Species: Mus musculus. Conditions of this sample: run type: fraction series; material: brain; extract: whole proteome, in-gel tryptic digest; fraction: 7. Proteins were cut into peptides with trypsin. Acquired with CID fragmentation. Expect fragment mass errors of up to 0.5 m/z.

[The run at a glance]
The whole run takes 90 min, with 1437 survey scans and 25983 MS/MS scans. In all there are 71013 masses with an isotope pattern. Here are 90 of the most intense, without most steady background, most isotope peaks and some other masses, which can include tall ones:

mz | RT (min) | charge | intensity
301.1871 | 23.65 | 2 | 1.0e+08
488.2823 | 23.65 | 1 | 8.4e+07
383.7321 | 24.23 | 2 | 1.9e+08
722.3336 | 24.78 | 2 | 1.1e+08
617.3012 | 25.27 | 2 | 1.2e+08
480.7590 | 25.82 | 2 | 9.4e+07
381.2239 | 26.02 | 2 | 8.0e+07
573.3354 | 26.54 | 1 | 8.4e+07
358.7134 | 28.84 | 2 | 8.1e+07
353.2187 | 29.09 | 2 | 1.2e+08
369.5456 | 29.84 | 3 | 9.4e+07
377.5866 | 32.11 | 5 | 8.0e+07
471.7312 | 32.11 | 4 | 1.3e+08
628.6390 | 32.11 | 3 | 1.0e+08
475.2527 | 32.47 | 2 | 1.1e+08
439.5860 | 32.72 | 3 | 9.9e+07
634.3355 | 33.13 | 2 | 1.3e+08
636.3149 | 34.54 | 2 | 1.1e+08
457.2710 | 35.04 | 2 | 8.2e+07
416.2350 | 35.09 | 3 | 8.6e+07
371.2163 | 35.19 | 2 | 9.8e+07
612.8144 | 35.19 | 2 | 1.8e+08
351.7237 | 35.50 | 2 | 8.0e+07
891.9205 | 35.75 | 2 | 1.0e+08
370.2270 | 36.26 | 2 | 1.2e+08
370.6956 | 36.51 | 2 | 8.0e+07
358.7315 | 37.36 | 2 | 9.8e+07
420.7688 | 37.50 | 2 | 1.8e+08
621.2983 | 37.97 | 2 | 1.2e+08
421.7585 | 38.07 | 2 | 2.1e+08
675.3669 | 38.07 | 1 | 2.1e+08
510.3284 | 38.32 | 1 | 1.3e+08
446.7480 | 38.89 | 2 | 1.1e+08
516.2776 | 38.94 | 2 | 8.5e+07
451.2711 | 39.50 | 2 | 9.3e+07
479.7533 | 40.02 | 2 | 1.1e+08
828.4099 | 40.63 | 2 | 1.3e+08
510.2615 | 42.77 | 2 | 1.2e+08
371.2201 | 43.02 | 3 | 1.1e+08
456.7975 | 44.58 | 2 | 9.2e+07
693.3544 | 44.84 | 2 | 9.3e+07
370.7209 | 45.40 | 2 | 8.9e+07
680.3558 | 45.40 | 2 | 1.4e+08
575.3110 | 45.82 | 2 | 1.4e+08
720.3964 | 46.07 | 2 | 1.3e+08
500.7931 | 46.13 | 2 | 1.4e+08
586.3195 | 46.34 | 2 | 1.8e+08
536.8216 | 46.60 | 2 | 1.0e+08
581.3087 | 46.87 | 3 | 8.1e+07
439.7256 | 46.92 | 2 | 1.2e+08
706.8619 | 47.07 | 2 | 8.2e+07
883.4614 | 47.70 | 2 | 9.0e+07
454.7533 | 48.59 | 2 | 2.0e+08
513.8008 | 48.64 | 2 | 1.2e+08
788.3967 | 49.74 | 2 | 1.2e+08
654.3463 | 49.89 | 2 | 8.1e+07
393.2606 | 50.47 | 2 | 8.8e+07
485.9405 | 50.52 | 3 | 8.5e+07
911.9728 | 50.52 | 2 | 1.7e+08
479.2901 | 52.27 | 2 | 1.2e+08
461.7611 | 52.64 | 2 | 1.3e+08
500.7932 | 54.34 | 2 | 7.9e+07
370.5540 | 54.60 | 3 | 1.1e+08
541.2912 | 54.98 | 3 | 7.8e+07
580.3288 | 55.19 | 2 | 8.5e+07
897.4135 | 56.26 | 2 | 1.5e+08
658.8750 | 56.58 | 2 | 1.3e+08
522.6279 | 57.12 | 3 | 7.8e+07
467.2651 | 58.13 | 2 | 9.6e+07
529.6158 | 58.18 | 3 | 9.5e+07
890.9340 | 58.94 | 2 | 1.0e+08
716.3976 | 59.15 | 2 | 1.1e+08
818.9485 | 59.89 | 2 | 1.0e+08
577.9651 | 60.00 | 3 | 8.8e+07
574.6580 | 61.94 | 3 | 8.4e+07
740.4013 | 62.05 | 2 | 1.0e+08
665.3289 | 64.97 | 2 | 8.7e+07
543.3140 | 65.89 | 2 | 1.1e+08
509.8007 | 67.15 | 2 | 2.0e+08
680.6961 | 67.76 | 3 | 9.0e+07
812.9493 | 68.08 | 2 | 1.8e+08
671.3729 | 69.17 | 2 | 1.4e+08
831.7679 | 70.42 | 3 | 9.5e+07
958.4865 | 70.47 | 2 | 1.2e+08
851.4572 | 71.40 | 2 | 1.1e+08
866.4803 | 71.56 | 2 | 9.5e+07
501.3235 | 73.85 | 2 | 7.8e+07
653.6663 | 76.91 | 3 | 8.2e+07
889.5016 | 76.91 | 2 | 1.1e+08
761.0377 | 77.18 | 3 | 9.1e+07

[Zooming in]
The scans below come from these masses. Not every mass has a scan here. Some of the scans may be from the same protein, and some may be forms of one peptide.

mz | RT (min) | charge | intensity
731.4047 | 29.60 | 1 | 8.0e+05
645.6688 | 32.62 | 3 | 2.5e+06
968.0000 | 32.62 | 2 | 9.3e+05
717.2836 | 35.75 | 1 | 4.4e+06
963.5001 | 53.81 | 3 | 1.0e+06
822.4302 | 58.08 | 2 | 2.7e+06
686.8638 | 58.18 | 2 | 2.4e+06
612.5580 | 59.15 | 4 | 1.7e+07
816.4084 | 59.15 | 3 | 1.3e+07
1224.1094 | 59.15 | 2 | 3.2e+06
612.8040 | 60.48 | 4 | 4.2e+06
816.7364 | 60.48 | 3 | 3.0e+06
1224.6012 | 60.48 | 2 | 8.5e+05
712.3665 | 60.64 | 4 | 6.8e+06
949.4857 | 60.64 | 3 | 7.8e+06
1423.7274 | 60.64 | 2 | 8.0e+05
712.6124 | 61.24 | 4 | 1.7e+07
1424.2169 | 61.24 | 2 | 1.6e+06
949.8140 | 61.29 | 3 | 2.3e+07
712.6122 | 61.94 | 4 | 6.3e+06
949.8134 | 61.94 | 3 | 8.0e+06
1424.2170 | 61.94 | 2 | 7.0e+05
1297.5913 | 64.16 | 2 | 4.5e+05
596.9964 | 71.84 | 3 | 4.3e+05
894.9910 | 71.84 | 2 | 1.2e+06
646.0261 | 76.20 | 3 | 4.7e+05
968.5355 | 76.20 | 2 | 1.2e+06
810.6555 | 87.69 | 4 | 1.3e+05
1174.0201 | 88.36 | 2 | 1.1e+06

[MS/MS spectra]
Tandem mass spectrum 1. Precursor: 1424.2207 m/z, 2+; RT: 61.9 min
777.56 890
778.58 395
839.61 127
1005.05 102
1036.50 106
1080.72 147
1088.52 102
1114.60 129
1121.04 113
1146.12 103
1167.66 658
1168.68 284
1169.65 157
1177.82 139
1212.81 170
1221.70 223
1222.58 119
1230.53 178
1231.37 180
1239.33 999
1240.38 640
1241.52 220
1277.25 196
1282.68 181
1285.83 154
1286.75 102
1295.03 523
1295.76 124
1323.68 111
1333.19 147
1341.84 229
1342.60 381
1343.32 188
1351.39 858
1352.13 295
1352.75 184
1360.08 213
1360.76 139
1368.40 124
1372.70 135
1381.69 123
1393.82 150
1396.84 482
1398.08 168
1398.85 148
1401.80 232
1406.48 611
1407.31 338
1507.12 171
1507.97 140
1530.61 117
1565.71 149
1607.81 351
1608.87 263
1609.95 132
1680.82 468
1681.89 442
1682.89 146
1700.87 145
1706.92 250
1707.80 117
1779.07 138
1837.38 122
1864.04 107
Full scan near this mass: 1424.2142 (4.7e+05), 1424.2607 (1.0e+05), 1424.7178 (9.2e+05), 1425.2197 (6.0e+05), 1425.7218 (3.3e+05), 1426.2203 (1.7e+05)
Explained peaks: 777.56: y7, 1080.72: y10 +STN[Deamidated], 1167.66: y11 +S, 1282.68: y12 +D, 1607.81: y15 +TSH, 1706.92: y16 +V, 1005.05: y20 2+, 1239.33: y24 2+, 839.61: b7, 1341.84: b13, 1565.71: b15 +SH, 1680.82: b16 +D, 1323.68: b13-H2O, 1351.39: b26 2+ or y26-H2O 2+, 778.58: y7 isotope, 1168.68: y11 isotope, 1608.87: y15 isotope, 1681.89: b16 isotope, 1707.80: y16 isotope
Match: KIEPELEGSSAVTSHDSSTN[Deamidated]GLISFIK
Probability: 95%
Next best: none
Protein: Glucose-6-phosphate isomerase (Gpi, P06745)

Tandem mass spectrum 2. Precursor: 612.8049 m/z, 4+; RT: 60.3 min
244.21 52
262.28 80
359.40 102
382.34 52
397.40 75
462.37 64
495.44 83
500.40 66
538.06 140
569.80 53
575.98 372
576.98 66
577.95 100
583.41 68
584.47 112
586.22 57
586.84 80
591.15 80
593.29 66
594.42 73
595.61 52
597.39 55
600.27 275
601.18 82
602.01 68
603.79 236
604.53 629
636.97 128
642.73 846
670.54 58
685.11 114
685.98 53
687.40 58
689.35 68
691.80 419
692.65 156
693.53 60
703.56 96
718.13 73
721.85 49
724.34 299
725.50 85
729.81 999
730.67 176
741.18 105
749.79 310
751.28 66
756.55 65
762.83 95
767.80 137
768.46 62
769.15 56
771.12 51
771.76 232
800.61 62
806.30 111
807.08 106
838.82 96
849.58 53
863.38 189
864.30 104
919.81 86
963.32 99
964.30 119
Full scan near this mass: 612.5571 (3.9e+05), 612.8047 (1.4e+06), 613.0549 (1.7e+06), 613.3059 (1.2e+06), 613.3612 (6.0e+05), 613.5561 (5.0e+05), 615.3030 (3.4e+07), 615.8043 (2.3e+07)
Explained peaks: 397.40: y3 +YSK, 724.34: y6 +LVD, 749.79: y13 2+, 963.32: y17 2+, 691.80: y18 3+ +F, 729.81: y19 3+ +N, 583.41: b10 2+, 262.28: b2 or b4 2+, 538.06: y14 3+ or b14 3+, 642.73: y11 2+ or y17 3+, 806.30: b14 2+ or y14 2+, 863.38: y15 2+ or b15 2+, 919.81: b16 2+ or y16 2+, 725.50: y6 isotope
Match: FNNFSLNLNTN[Deamidated]HGHILVDYSK
Probability: 60%
Next best: FNNFSLNLN[Deamidated]TNHGHILVDYSK (prob. 25%); FNNFSLN[Deamidated]LNTNHGHILVDYSK (prob. 5%)
Protein: Glucose-6-phosphate isomerase (Gpi, P06745)

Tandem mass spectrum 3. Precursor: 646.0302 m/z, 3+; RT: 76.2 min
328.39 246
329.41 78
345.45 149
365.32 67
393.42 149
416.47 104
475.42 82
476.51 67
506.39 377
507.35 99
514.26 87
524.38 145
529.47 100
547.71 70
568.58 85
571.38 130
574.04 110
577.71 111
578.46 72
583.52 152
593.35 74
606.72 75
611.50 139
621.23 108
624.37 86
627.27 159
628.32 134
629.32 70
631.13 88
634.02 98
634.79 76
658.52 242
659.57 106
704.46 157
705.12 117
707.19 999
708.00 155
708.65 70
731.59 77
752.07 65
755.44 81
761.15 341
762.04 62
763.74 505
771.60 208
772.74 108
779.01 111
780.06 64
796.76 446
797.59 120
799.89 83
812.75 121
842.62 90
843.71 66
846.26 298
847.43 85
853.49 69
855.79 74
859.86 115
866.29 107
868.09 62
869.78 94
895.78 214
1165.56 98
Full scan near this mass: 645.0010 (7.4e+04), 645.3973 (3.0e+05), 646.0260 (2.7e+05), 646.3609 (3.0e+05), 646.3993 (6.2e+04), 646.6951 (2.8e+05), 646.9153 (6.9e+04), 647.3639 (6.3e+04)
Explained peaks: 345.45: y3 +VVK, 416.47: y4 +A, 529.47: y5 +L, 771.60: y7 +IE, 842.62: y8 +A, 707.19: y14 2+, 763.74: y15 2+ +L, 855.79: y17 2+ +AL, 524.38: b5, 547.71: b11 2+, 1165.56: b12 +A, 583.52: b12 2+, 704.46: b14 2+ +IE, 761.15: b15 2+ +L, 796.76: b16 2+ +A, 846.26: b17 2+ +V, 328.39: y3-NH3, 506.39: b5-H2O, 631.13: b13-H2O 2+, 752.07: b15-H2O 2+, 593.35: a6, 658.52: y6 or y13 2+, 507.35: b5-H2O isotope, 772.74: y7 isotope
Match: EPALLPGSEAEAIELAVVK
Probability: 90%
Next best: none
Protein: NMDA receptor synaptonuclear signaling and neuronal migration factor (Nsmf, Q99NF2)

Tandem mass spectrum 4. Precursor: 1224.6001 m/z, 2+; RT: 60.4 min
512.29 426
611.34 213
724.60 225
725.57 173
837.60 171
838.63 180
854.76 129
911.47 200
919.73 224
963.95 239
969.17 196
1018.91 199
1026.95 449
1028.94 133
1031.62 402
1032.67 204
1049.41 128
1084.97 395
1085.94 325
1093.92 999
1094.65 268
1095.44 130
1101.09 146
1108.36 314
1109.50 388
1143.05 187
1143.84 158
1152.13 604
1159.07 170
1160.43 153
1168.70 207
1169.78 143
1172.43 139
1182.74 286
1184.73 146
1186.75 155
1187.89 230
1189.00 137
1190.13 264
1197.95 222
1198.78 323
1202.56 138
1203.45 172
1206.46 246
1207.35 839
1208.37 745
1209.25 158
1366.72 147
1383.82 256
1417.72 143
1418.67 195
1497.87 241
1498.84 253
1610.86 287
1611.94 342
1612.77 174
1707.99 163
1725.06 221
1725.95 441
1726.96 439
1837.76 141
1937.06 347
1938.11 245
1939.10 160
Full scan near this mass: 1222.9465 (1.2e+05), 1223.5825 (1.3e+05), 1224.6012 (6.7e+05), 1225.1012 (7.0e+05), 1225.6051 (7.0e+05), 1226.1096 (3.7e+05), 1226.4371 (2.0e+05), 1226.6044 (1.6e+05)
Explained peaks: 512.29: y4, 611.34: y5 +V, 724.60: y6 +L, 837.60: y7 +I, 1031.62: y9 +GH, 1168.70: y10 +H, 1383.82: y12 +TN, 1497.87: y13 +N, 1610.86: y14 +L, 1725.95: y15 +N[Deamidated], 1417.72: b12, 1611.94: b14 +GH, 919.73: b16 2+ +IL, 1937.06: b17 +V, 969.17: b17 2+, 1108.36: b19 2+ +DY, 1366.72: y12-NH3, 1707.99: y15-H2O or b15-NH3, 1032.67: y9 isotope, 1169.78: y10 isotope, 1498.84: y13 isotope, 1612.77: b14 isotope, 1726.96: y15 isotope, 1938.11: b17 isotope
Match: FNNFSLN[Deamidated]LNTNHGHILVDYSK
Probability: 85%
Next best: FNN[Deamidated]FSLNLNTNHGHILVDYSK (prob. 5%); FNNFSLNLN[Deamidated]TNHGHILVDYSK (prob. 5%)
Protein: Glucose-6-phosphate isomerase (Gpi, P06745)

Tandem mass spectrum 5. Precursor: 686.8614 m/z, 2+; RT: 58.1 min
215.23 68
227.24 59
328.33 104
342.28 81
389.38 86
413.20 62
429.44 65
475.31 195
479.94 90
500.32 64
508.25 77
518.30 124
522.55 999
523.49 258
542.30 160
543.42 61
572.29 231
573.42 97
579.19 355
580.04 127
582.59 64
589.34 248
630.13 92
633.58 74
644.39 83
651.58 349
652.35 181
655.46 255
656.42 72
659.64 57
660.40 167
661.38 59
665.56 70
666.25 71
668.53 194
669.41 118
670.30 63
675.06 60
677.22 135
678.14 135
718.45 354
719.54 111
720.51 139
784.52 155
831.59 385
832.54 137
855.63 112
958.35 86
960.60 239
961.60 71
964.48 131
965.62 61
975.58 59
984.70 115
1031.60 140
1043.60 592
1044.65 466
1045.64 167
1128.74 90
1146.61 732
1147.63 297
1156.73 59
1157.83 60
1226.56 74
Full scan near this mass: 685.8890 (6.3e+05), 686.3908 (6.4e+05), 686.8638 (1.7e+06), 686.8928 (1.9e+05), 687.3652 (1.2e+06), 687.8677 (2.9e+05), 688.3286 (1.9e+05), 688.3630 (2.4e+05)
Explained peaks: 389.38: y3 +LEK, 518.30: y4 +E, 589.34: y5 +A, 718.45: y6 +E, 831.59: y7 +L, 960.60: y8 +E, 1031.60: y9 +A, 1146.61: y10 +D, 227.24: b2 +IL, 342.28: b3 +D, 413.20: b4 +A, 542.30: b5 +E, 655.46: b6 +L, 784.52: b7 +E, 855.63: b8 +A, 984.70: b9 +E, 1226.56: b11 +LE, 500.32: y4-H2O, 572.29: y5-NH3, 678.14: precursor-H2O 2+, 543.42: b5 isotope, 573.42: y5-NH3 isotope, 656.42: b6 isotope, 719.54: y6 isotope, 832.54: y7 isotope, 961.60: y8 isotope, 1147.63: y10 isotope
Match: ILDAELEAELEK
Probability: 99%
Next best: none
Protein: Charged multivesicular body protein 7 (Chmp7, Q8R1T1)

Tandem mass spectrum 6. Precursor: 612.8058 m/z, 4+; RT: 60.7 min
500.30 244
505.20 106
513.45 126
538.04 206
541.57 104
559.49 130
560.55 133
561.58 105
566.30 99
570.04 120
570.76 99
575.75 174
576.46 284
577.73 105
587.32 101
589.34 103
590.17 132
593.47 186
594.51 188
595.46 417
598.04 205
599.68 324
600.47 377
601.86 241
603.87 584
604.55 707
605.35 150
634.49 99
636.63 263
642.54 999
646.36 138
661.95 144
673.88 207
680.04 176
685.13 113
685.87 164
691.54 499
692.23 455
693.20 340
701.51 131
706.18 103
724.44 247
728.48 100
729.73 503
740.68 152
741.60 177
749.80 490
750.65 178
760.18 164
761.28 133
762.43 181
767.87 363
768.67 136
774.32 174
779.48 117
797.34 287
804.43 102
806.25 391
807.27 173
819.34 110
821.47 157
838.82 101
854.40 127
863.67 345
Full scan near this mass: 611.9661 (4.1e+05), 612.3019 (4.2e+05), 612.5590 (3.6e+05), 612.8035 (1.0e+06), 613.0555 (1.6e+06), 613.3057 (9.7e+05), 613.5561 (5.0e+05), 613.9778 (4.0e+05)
Explained peaks: 724.44: y6, 692.23: y12 2+, 749.80: y13 2+ +N[Deamidated], 863.67: y15 2+ +NL, 767.87: y20 3+, 806.25: b14 2+ or y14 2+
Match: FNNFSLNLN[Deamidated]TNHGHILVDYSK
Probability: 35%
Next best: FNNFSLNLNTN[Deamidated]HGHILVDYSK (prob. 15%); FNNFSLN[Deamidated]LNTNHGHILVDYSK (prob. 10%); FN[Deamidated]NFSLNLNTNHGHILVDYSK (prob. 5%)
Protein: Glucose-6-phosphate isomerase (Gpi, P06745), if the peptide is right

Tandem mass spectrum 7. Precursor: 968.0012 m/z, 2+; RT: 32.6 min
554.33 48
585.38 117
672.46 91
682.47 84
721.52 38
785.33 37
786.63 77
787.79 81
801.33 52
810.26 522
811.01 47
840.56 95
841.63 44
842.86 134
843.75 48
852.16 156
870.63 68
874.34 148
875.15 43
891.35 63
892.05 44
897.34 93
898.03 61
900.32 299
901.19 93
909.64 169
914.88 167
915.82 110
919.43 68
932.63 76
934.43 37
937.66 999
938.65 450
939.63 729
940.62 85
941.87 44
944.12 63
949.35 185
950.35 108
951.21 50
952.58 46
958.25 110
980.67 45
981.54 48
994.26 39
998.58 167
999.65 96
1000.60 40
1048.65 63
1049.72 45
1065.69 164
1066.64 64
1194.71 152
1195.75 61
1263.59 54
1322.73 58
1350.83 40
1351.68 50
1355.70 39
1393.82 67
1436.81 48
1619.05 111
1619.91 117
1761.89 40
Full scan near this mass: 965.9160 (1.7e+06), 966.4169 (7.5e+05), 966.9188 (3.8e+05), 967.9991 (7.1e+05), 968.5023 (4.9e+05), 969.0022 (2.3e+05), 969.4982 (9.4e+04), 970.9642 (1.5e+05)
Explained peaks: 585.38: y5, 672.46: y6 +S, 840.56: y8 +PA, 937.66: y9 +P, 1065.69: y10 +Q, 1194.71: y11 +E, 1393.82: y13 +AQ, 1619.05: y15 +PQ, 810.26: y15 2+, 874.34: y16 2+ +K, 870.63: b8, 998.58: b9 +Q, 1263.59: b12 +PPA, 1350.83: b13 +S, 1048.65: y10-NH3, 980.67: b9-H2O, 981.54: b9-NH3, 841.63: y8 isotope, 938.65: y9 isotope, 999.65: b9 isotope, 1049.72: y10-NH3 isotope, 1066.64: y10 isotope, 1195.75: y11 isotope, 1619.91: y15 isotope
Match: STKPQAQEQPPASPEALR
Probability: 99%
Next best: none
Protein: Proline dehydrogenase 1, mitochondrial (Prodh, Q9WU79)

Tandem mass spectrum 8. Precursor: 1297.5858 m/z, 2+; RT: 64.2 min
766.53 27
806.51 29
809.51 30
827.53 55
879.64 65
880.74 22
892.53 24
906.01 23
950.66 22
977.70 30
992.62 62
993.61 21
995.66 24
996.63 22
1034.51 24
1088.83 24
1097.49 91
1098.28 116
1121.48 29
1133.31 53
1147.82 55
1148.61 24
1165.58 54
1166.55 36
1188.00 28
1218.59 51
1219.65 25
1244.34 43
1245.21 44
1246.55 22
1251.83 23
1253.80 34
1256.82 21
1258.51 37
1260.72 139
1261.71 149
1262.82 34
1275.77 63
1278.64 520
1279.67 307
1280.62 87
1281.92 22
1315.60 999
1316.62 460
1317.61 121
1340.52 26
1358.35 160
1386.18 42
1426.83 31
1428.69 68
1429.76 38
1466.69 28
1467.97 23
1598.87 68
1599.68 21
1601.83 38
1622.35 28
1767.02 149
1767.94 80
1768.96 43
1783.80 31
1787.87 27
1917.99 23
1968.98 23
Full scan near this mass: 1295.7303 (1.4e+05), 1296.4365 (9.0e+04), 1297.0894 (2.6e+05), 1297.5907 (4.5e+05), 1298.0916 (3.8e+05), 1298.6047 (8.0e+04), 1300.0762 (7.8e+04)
Explained peaks: 806.51: y6, 992.62: y7 +W, 1121.48: y8 +E, 1218.59: y9 +P, 1315.60: y10 +P, 1428.69: y11 +L, 1598.87: y13 +GL, 1767.02: y15 +PA, 1097.49: y20 2+, 1133.31: y21 2+ +A, 827.53: b9, 995.66: b11 +PA, 1165.58: b13 +GL, 1278.64: b14 +L, 1601.83: b17 +PPE, 1787.87: b18 +W, 809.51: b9-H2O, 977.70: b11-H2O, 1034.51: b12-H2O, 1260.72: b14-H2O, 1261.71: b14-NH3, 993.61: y7 isotope, 1166.55: b13 isotope, 1219.65: y9 isotope, 1262.82: b14-NH3 isotope, 1279.67: b14 isotope, 1316.62: y10 isotope, 1429.76: y11 isotope, 1599.68: y13 isotope, 1767.94: y15 isotope
Match: EAQAPTGGDPAGLLPPEWEEDEER selected as M+1
Probability: 90%
Next best: none
Protein: Charged multivesicular body protein 7 (Chmp7, Q8R1T1)

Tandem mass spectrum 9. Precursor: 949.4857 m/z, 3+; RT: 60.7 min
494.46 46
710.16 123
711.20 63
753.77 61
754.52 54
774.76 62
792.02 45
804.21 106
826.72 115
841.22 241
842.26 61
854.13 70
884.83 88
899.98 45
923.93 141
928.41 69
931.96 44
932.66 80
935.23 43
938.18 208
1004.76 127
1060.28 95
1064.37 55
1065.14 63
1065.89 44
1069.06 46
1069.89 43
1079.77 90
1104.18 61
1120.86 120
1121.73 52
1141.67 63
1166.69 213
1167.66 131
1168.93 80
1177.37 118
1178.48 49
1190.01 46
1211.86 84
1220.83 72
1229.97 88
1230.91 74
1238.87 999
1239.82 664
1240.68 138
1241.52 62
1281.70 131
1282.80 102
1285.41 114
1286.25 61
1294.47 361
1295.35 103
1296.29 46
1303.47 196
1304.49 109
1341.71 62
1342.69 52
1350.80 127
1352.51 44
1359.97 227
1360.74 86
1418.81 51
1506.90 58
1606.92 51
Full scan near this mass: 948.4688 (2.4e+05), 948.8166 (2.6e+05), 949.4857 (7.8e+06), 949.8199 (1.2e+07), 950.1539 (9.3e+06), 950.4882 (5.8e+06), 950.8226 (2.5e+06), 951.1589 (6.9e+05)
Compared with scan 1, this peptide measures about 0.99 Da lighter. The peaks in common include that scan's b13, y20 2+ and y24 2+.
Explained peaks: 494.46: y4, 1079.77: y10, 1166.69: y11 +S, 1281.70: y12 +D, 1418.81: y13 +H, 710.16: y13 2+, 1606.92: y15 +TS, 804.21: y15 2+, 932.66: y18 2+ +SAV, 1004.76: y20 2+ +GS, 1069.06: y21 2+ +E, 1238.87: y24 2+ +PEL, 1303.47: y25 2+ +E, 1359.97: y26 2+ +I, 1141.67: b11, 1341.71: b13 +VT, 841.22: b16 2+ +SHD, 884.83: b17 2+ +S, 1120.86: b22 2+, 1177.37: b23 2+ +I, 1220.83: b24 2+ +S, 1294.47: b25 2+ +F, 1060.28: y21-H2O 2+, 1211.86: b24-H2O 2+, 1285.41: b25-H2O 2+, 1350.80: b26 2+ or y26-H2O 2+, 1167.66: y11 isotope, 1282.80: y12 isotope, 1342.69: b13 isotope
Match: KIEPELEGSSAVTSHDSSTNGLISFIK
Probability: 99%
Next best: none
Protein: Glucose-6-phosphate isomerase (Gpi, P06745)

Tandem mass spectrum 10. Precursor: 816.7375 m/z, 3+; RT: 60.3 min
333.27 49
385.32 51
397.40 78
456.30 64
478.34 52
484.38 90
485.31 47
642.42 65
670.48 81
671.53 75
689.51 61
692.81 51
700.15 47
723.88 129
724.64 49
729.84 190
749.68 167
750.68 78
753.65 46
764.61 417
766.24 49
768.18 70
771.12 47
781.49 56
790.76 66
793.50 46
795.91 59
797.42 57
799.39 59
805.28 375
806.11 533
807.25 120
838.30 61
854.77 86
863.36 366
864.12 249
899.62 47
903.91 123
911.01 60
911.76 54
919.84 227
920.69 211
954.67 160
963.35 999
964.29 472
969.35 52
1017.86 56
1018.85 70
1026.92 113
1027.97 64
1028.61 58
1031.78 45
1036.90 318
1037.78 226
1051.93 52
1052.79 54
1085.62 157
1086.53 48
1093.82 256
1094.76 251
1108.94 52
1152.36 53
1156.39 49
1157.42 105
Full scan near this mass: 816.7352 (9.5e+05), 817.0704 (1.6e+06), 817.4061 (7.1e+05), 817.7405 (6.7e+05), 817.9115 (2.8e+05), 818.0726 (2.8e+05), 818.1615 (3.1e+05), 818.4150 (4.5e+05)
Explained peaks: 397.40: y3 +YSK, 749.68: y13 2+, 806.11: y14 2+ +L, 963.35: y17 2+ +SLN[Deamidated], 1036.90: y18 2+ +F, 1093.82: y19 2+ +N, 838.30: b7, 1026.92: b18 2+, 954.67: y17-H2O 2+, 863.36: y15 2+ or b15 2+, 919.84: b16 2+ or y16 2+
Match: FNNFSLN[Deamidated]LNTNHGHILVDYSK
Probability: 45%
Next best: FNNFSLNLNTN[Deamidated]HGHILVDYSK (prob. 40%); FNNFSLNLN[Deamidated]TNHGHILVDYSK (prob. 5%)
Protein: Glucose-6-phosphate isomerase (Gpi, P06745)

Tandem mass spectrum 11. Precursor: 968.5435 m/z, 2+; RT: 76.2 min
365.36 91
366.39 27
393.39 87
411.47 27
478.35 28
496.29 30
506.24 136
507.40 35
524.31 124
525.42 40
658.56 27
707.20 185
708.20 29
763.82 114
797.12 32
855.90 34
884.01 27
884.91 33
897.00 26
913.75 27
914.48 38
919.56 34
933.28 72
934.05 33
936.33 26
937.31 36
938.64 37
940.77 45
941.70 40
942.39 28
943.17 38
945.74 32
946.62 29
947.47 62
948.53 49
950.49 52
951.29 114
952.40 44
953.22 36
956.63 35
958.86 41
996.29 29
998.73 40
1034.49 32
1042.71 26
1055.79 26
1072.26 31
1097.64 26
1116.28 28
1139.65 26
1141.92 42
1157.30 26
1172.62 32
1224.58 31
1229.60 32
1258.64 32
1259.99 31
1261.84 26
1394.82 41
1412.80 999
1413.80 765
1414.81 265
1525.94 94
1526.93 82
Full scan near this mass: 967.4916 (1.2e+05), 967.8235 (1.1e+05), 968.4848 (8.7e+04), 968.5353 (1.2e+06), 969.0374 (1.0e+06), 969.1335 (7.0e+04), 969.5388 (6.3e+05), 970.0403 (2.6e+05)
The same neutral mass as scan 3, in a different charge state and at about the same time. Recurring here: that scan's b5, y14 2+ and y15 2+.
Explained peaks: 1042.71: y10, 1258.64: y12 +SE, 1412.80: y14 +PG, 707.20: y14 2+, 1525.94: y15 +L, 763.82: y15 2+, 524.31: b5, 1394.82: y14-H2O, 393.39: b4-H2O, 506.24: b5-H2O, 947.47: b10-H2O, 496.29: a5, 507.40: b5-H2O isotope, 525.42: b5 isotope, 1413.80: y14 isotope, 1526.93: y15 isotope
Match: EPALLPGSEAEAIELAVVK
Probability: 90%
Next best: none
Protein: NMDA receptor synaptonuclear signaling and neuronal migration factor (Nsmf, Q99NF2)

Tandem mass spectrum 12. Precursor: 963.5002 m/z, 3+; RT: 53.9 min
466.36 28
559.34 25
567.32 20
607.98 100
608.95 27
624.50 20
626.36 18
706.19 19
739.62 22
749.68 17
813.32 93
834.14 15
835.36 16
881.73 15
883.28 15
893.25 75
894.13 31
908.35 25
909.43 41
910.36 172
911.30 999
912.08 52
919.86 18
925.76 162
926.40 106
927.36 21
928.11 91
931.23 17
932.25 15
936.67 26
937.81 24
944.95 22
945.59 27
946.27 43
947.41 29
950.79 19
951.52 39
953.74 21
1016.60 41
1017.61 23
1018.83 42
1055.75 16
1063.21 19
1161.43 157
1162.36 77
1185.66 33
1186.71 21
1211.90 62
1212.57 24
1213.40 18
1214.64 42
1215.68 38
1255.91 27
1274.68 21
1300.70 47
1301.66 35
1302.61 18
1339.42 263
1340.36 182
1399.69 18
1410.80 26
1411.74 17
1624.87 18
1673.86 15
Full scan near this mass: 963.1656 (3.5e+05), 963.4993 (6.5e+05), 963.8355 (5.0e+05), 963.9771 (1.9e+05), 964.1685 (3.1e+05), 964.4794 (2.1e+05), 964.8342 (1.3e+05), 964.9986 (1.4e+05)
Explained peaks: 559.34: y10 2+, 1214.64: y11 +P, 607.98: y11 2+, 1410.80: y13 +PV, 926.40: y18 2+, 1018.83: y20 2+ +PS, 1161.43: y23 2+ +PTS, 1339.42: y27 2+, 893.25: y27 3+, 567.32: b6, 739.62: b16 2+, 1673.86: b18 +PV, 925.76: y28 3+ or b20-H2O 2+, 1215.68: y11 isotope, 1411.74: y13 isotope
Match: LPPASTPTSPSSPGLSPVPPPDKVDGFSR selected as M+1
Probability: 90%
Next best: none
Protein: Serine/threonine-protein phosphatase 2A 56 kDa regulatory subunit beta isoform (Ppp2r5b, Q6PD28)

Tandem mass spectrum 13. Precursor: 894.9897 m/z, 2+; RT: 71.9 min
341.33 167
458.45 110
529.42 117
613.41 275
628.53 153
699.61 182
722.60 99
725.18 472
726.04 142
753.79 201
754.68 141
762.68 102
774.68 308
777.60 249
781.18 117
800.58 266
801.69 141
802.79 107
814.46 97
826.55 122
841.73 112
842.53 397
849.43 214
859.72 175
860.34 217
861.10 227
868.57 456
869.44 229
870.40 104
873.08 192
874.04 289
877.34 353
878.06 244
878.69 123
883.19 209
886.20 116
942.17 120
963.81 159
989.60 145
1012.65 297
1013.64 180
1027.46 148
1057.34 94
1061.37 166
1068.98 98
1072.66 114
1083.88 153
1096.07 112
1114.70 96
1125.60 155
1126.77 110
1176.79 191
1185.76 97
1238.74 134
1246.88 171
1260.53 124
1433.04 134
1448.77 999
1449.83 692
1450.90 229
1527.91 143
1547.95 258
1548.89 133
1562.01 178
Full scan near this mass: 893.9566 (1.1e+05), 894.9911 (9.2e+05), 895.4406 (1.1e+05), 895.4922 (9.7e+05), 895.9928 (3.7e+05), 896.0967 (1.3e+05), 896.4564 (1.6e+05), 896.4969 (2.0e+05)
Explained peaks: 458.45: y4, 529.42: y5 +A, 628.53: y6 +V, 699.61: y7 +A, 800.58: y8 +T, 1012.65: y10 +LV, 1083.88: y11 +A, 1246.88: y12 +Y, 1562.01: y15 +AED, 777.60: b7, 989.60: b9 +LV, 1072.66: b10-H2O, 1527.91: b15-H2O, 886.20: precursor-H2O 2+, 801.69: y8 isotope, 1013.64: y10 isotope
Match: VQAEDYALVTAVATLPK
Probability: 99%
Next best: none
Protein: Methionine--tRNA ligase, mitochondrial (Mars2, Q499X9)

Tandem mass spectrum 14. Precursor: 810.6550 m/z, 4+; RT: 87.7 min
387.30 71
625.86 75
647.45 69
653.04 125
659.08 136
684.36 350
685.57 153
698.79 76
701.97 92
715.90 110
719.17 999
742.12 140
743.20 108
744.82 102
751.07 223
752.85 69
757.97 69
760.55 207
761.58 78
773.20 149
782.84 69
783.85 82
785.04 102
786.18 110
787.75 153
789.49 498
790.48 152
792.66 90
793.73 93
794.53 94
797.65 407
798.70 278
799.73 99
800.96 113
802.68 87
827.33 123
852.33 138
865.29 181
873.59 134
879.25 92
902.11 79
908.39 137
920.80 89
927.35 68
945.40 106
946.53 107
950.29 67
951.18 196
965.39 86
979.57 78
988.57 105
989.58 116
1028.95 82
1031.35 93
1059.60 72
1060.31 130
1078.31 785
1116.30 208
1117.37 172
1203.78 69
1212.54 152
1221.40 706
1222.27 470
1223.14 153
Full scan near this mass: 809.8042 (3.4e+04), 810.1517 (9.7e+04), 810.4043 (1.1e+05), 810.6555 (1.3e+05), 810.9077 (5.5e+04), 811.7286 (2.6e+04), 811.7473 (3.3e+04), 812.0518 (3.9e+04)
Explained peaks: 647.45: y5, 760.55: y6 +L, 873.59: y7 +I, 988.57: y8 +D, 719.17: y12 2+, 787.75: y13 2+ +H, 920.80: y15 2+ +HE, 1059.60: y17 2+ +YD, 1116.30: y18 2+ +L, 1221.40: y20 2+ +PI, 387.30: b3 +RDD, 684.36: b6 +PSI, 797.65: b7 +I, 659.08: b17 3+, 751.07: b19 3+ +FE, 789.49: b20 3+ +D, 852.33: y14 2+ or y21 3+, 989.58: b9-H2O or y25 3+, 761.58: y6 isotope
Match: RDDPSIIPILYDHEHATFEDILEEIEK selected as M+2
Probability: 99%
Next best: none
Protein: NMDA receptor synaptonuclear signaling and neuronal migration factor (Nsmf, Q99NF2)

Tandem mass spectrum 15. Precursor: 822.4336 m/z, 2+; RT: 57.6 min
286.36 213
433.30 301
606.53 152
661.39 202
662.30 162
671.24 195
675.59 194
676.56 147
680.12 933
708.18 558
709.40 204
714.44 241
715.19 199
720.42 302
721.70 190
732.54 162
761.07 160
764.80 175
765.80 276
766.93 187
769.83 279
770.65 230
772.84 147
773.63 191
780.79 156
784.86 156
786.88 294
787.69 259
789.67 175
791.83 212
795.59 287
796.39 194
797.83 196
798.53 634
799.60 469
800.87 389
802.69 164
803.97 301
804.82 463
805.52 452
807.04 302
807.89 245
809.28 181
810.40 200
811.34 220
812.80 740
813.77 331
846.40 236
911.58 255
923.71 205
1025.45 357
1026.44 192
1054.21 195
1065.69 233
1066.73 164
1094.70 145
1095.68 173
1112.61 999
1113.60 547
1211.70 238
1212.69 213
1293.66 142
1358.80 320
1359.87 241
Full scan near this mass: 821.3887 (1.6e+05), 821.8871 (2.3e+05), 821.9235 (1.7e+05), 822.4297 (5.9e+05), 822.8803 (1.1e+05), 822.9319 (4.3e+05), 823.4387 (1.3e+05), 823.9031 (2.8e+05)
Explained peaks: 798.53: y7, 911.58: y8 +I, 1025.45: y9 +N, 1112.61: y10 +S, 1211.70: y11 +V, 606.53: y11 2+, 1358.80: y12 +F, 680.12: y12 2+, 286.36: b2 +VW, 433.30: b3 +F, 846.40: b7, 1026.44: y9 isotope, 1113.60: y10 isotope, 1212.69: y11 isotope, 1359.87: y12 isotope
Match: VWFVSNIDGTH[Carbamidomethyl]IAK
Probability: 35%
Next best: VWFVSNID[Carbamidomethyl]GTHIAK (prob. 35%)
Protein: Glucose-6-phosphate isomerase (Gpi, P06745), if the peptide is right

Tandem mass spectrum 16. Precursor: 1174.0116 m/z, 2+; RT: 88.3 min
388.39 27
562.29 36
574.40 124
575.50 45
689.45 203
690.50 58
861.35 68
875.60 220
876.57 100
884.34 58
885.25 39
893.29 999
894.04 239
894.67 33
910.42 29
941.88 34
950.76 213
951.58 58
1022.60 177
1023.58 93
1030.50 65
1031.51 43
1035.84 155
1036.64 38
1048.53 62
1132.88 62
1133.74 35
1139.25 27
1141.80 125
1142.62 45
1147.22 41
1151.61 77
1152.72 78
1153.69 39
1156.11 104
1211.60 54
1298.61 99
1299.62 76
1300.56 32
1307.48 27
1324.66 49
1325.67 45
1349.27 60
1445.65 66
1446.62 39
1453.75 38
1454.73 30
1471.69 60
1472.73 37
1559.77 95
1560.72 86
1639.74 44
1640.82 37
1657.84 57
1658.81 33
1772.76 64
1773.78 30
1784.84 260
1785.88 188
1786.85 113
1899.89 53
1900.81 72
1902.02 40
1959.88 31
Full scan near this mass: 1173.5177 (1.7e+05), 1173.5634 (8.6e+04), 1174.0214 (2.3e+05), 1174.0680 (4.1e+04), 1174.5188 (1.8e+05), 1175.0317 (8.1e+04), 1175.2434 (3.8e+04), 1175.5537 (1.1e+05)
Explained peaks: 388.39: y4, 574.40: y5 +W, 689.45: y6 +D, 875.60: y7 +W, 1022.60: y8 +F, 1151.61: y9 +E, 1298.61: y10 +F, 1445.65: y11 +M[Oxidation], 1560.72: y12 +N[Deamidated], 1785.88: y14 +PQ, 893.29: y14 2+, 1900.81: y15 +D, 950.76: y15 2+, 1035.84: y17 2+ +GI, 562.29: b5, 1472.73: b12, 1658.81: b13 +W, 1773.78: b14 +D, 1959.88: b15 +W, 575.50: y5 isotope, 690.50: y6 isotope, 876.57: y7 isotope, 1023.58: y8 isotope, 1299.62: y10 isotope, 1446.62: y11 isotope, 1786.85: y14 isotope
Match: EFGIDPQN[Deamidated]M[Oxidation]FEFWDWVGGR
Probability: 45%
Next best: EFGIDPQNM[Oxidation]FEFWDWVGGR selected as M+1 (prob. 30%); EFGIDPQ[Deamidated]NM[Oxidation]FEFWDWVGGR (prob. 10%)
Protein: Glucose-6-phosphate isomerase (Gpi, P06745)

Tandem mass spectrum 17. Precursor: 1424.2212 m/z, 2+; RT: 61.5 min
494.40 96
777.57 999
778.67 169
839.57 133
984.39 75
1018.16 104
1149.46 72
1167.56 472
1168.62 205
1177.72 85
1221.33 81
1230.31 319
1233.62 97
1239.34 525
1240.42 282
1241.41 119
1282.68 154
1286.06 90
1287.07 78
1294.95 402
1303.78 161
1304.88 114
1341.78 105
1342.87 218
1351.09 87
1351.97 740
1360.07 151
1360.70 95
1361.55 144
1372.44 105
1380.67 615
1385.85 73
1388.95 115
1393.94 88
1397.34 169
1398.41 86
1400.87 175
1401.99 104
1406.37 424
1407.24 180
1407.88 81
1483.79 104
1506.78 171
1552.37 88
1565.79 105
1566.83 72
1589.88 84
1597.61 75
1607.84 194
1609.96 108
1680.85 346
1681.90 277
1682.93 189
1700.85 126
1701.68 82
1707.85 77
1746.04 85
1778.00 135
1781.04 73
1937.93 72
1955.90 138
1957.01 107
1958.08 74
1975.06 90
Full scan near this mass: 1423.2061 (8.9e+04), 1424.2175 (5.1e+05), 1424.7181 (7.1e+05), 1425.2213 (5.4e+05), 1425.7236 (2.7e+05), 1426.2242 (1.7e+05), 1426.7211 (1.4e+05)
The same precursor as scan 1 and at about the same time. Recurring here: scan 1's b13, b15, b16, y7, y11, y12, y15 and y24 2+.
Explained peaks: 494.40: y4, 777.57: y7 +GLI, 1167.56: y11, 1282.68: y12 +D, 1506.78: y14 +SH, 1607.84: y15 +T, 1778.00: y17 +AV, 1239.34: y24 2+, 1303.78: y25 2+ +E, 839.57: b7, 1341.78: b13, 1565.79: b15 +SH, 1680.85: b16 +D, 1955.90: b19 +SST, 1177.72: b23 2+, 1221.33: b24 2+ +S, 1589.88: y15-H2O, 1230.31: y24-H2O 2+, 1937.93: b19-H2O, 1294.95: b25 2+ or y25-H2O 2+, 778.67: y7 isotope, 1168.62: y11 isotope, 1566.83: b15 isotope, 1681.90: b16 isotope, 1957.01: b19 isotope
Match: KIEPELEGSSAVTSHDSSTN[Deamidated]GLISFIK
Probability: 95%
Next best: none
Protein: Glucose-6-phosphate isomerase (Gpi, P06745)

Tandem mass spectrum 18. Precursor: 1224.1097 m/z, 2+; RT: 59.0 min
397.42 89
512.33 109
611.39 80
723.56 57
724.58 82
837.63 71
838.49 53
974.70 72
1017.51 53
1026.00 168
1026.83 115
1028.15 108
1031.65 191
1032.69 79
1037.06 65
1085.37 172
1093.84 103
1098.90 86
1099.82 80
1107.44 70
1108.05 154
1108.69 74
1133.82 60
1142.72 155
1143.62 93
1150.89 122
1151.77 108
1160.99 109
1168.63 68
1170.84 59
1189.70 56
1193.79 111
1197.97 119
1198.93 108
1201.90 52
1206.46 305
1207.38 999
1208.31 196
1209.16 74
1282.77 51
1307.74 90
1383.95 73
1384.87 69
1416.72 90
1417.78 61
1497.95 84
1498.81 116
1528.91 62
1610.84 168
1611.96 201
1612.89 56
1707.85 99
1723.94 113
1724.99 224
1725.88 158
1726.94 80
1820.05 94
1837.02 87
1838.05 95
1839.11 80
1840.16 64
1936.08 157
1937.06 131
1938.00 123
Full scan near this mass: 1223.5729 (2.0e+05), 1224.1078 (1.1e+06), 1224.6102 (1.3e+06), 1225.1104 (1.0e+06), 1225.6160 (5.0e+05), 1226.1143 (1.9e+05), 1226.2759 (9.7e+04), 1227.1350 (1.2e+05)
Compared with scan 4, this peptide measures about 0.98 Da lighter. Shared peaks include scan 4's y4, y5, y6, y7, y9, y10, y12 and y13.
Explained peaks: 397.42: y3 +YSK, 512.33: y4 +D, 611.39: y5 +V, 724.58: y6 +L, 837.63: y7 +I, 974.70: y8 +H, 1031.65: y9 +G, 1168.63: y10 +H, 1282.77: y11 +N, 1383.95: y12 +T, 1497.95: y13 +N, 1724.99: y15 +NL, 1838.05: y16 +L, 1093.84: y19 2+ +NFS, 1150.89: y20 2+ +N, 723.56: b6, 1416.72: b12, 1723.94: b15 +GHI, 1837.02: b16 +L, 1936.08: b17 +V, 1707.85: y15-NH3, 1610.84: b14 or y14, 1820.05: y16-H2O or b16-NH3, 1032.69: y9 isotope, 1384.87: y12 isotope, 1417.78: b12 isotope, 1725.88: y15 isotope, 1839.11: y16 isotope, 1937.06: b17 isotope
Match: FNNFSLNLNTNHGHILVDYSK
Probability: 99%
Next best: none
Protein: Glucose-6-phosphate isomerase (Gpi, P06745)

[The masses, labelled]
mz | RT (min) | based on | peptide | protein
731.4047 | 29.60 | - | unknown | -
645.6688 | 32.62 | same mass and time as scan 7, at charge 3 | STKPQAQEQPPASPEALR | Prodh
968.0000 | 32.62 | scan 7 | STKPQAQEQPPASPEALR | Prodh
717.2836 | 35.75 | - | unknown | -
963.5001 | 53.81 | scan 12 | LPPASTPTSPSSPGLSPVPPPDKVDGFSR selected as M+1 | Ppp2r5b
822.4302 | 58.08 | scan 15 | VWFVSNIDGTH[Carbamidomethyl]IAK (only a guess) | Gpi, if the peptide is right
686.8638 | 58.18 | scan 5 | ILDAELEAELEK | Chmp7
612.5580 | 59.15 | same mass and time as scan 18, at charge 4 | FNNFSLNLNTNHGHILVDYSK | Gpi
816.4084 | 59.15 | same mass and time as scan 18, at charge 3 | FNNFSLNLNTNHGHILVDYSK | Gpi
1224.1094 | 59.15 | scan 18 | FNNFSLNLNTNHGHILVDYSK | Gpi
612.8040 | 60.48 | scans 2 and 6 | FNNFSLNLNTN[Deamidated]HGHILVDYSK (site uncertain) | Gpi
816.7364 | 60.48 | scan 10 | FNNFSLN[Deamidated]LNTNHGHILVDYSK (site uncertain) | Gpi
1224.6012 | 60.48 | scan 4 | FNNFSLN[Deamidated]LNTNHGHILVDYSK (site uncertain) | Gpi
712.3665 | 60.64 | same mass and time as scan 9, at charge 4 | KIEPELEGSSAVTSHDSSTNGLISFIK | Gpi
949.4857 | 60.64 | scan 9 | KIEPELEGSSAVTSHDSSTNGLISFIK | Gpi
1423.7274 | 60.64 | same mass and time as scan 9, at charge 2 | KIEPELEGSSAVTSHDSSTNGLISFIK | Gpi
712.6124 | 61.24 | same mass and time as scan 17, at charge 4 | KIEPELEGSSAVTSHDSSTN[Deamidated]GLISFIK | Gpi
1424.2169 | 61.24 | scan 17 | KIEPELEGSSAVTSHDSSTN[Deamidated]GLISFIK | Gpi
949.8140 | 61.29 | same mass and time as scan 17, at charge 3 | KIEPELEGSSAVTSHDSSTN[Deamidated]GLISFIK | Gpi
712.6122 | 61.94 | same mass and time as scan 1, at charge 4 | KIEPELEGSSAVTSHDSSTN[Deamidated]GLISFIK | Gpi
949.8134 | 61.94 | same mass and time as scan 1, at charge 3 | KIEPELEGSSAVTSHDSSTN[Deamidated]GLISFIK | Gpi
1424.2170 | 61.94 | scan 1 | KIEPELEGSSAVTSHDSSTN[Deamidated]GLISFIK | Gpi
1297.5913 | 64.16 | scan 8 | EAQAPTGGDPAGLLPPEWEEDEER selected as M+1 | Chmp7
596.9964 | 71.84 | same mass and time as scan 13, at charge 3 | VQAEDYALVTAVATLPK | Mars2
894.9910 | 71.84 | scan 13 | VQAEDYALVTAVATLPK | Mars2
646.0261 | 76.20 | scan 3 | EPALLPGSEAEAIELAVVK | Nsmf
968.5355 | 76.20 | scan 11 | EPALLPGSEAEAIELAVVK | Nsmf
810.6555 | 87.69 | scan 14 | RDDPSIIPILYDHEHATFEDILEEIEK selected as M+2 | Nsmf
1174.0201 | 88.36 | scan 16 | EFGIDPQN[Deamidated]M[Oxidation]FEFWDWVGGR (modification uncertain) | Gpi

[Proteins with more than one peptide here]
- Scans 1, 2, 4, 9, 10, 16, 17 and 18: 3 peptides of Glucose-6-phosphate isomerase (Gpi, P06745). These scans cover residues 37-57, 255-273 and 524-550 of its 558 residues. Scans 6 and 15 may belong here too.
- Scans 3, 11 and 14: 2 peptides of NMDA receptor synaptonuclear signaling and neuronal migration factor (Nsmf, Q99NF2). These scans cover residues 107-125 and 369-395 of its 532 residues.
- Scans 5 and 8: 2 peptides of Charged multivesicular body protein 7 (Chmp7, Q8R1T1). These scans cover residues 7-30 and 417-428 of its 451 residues.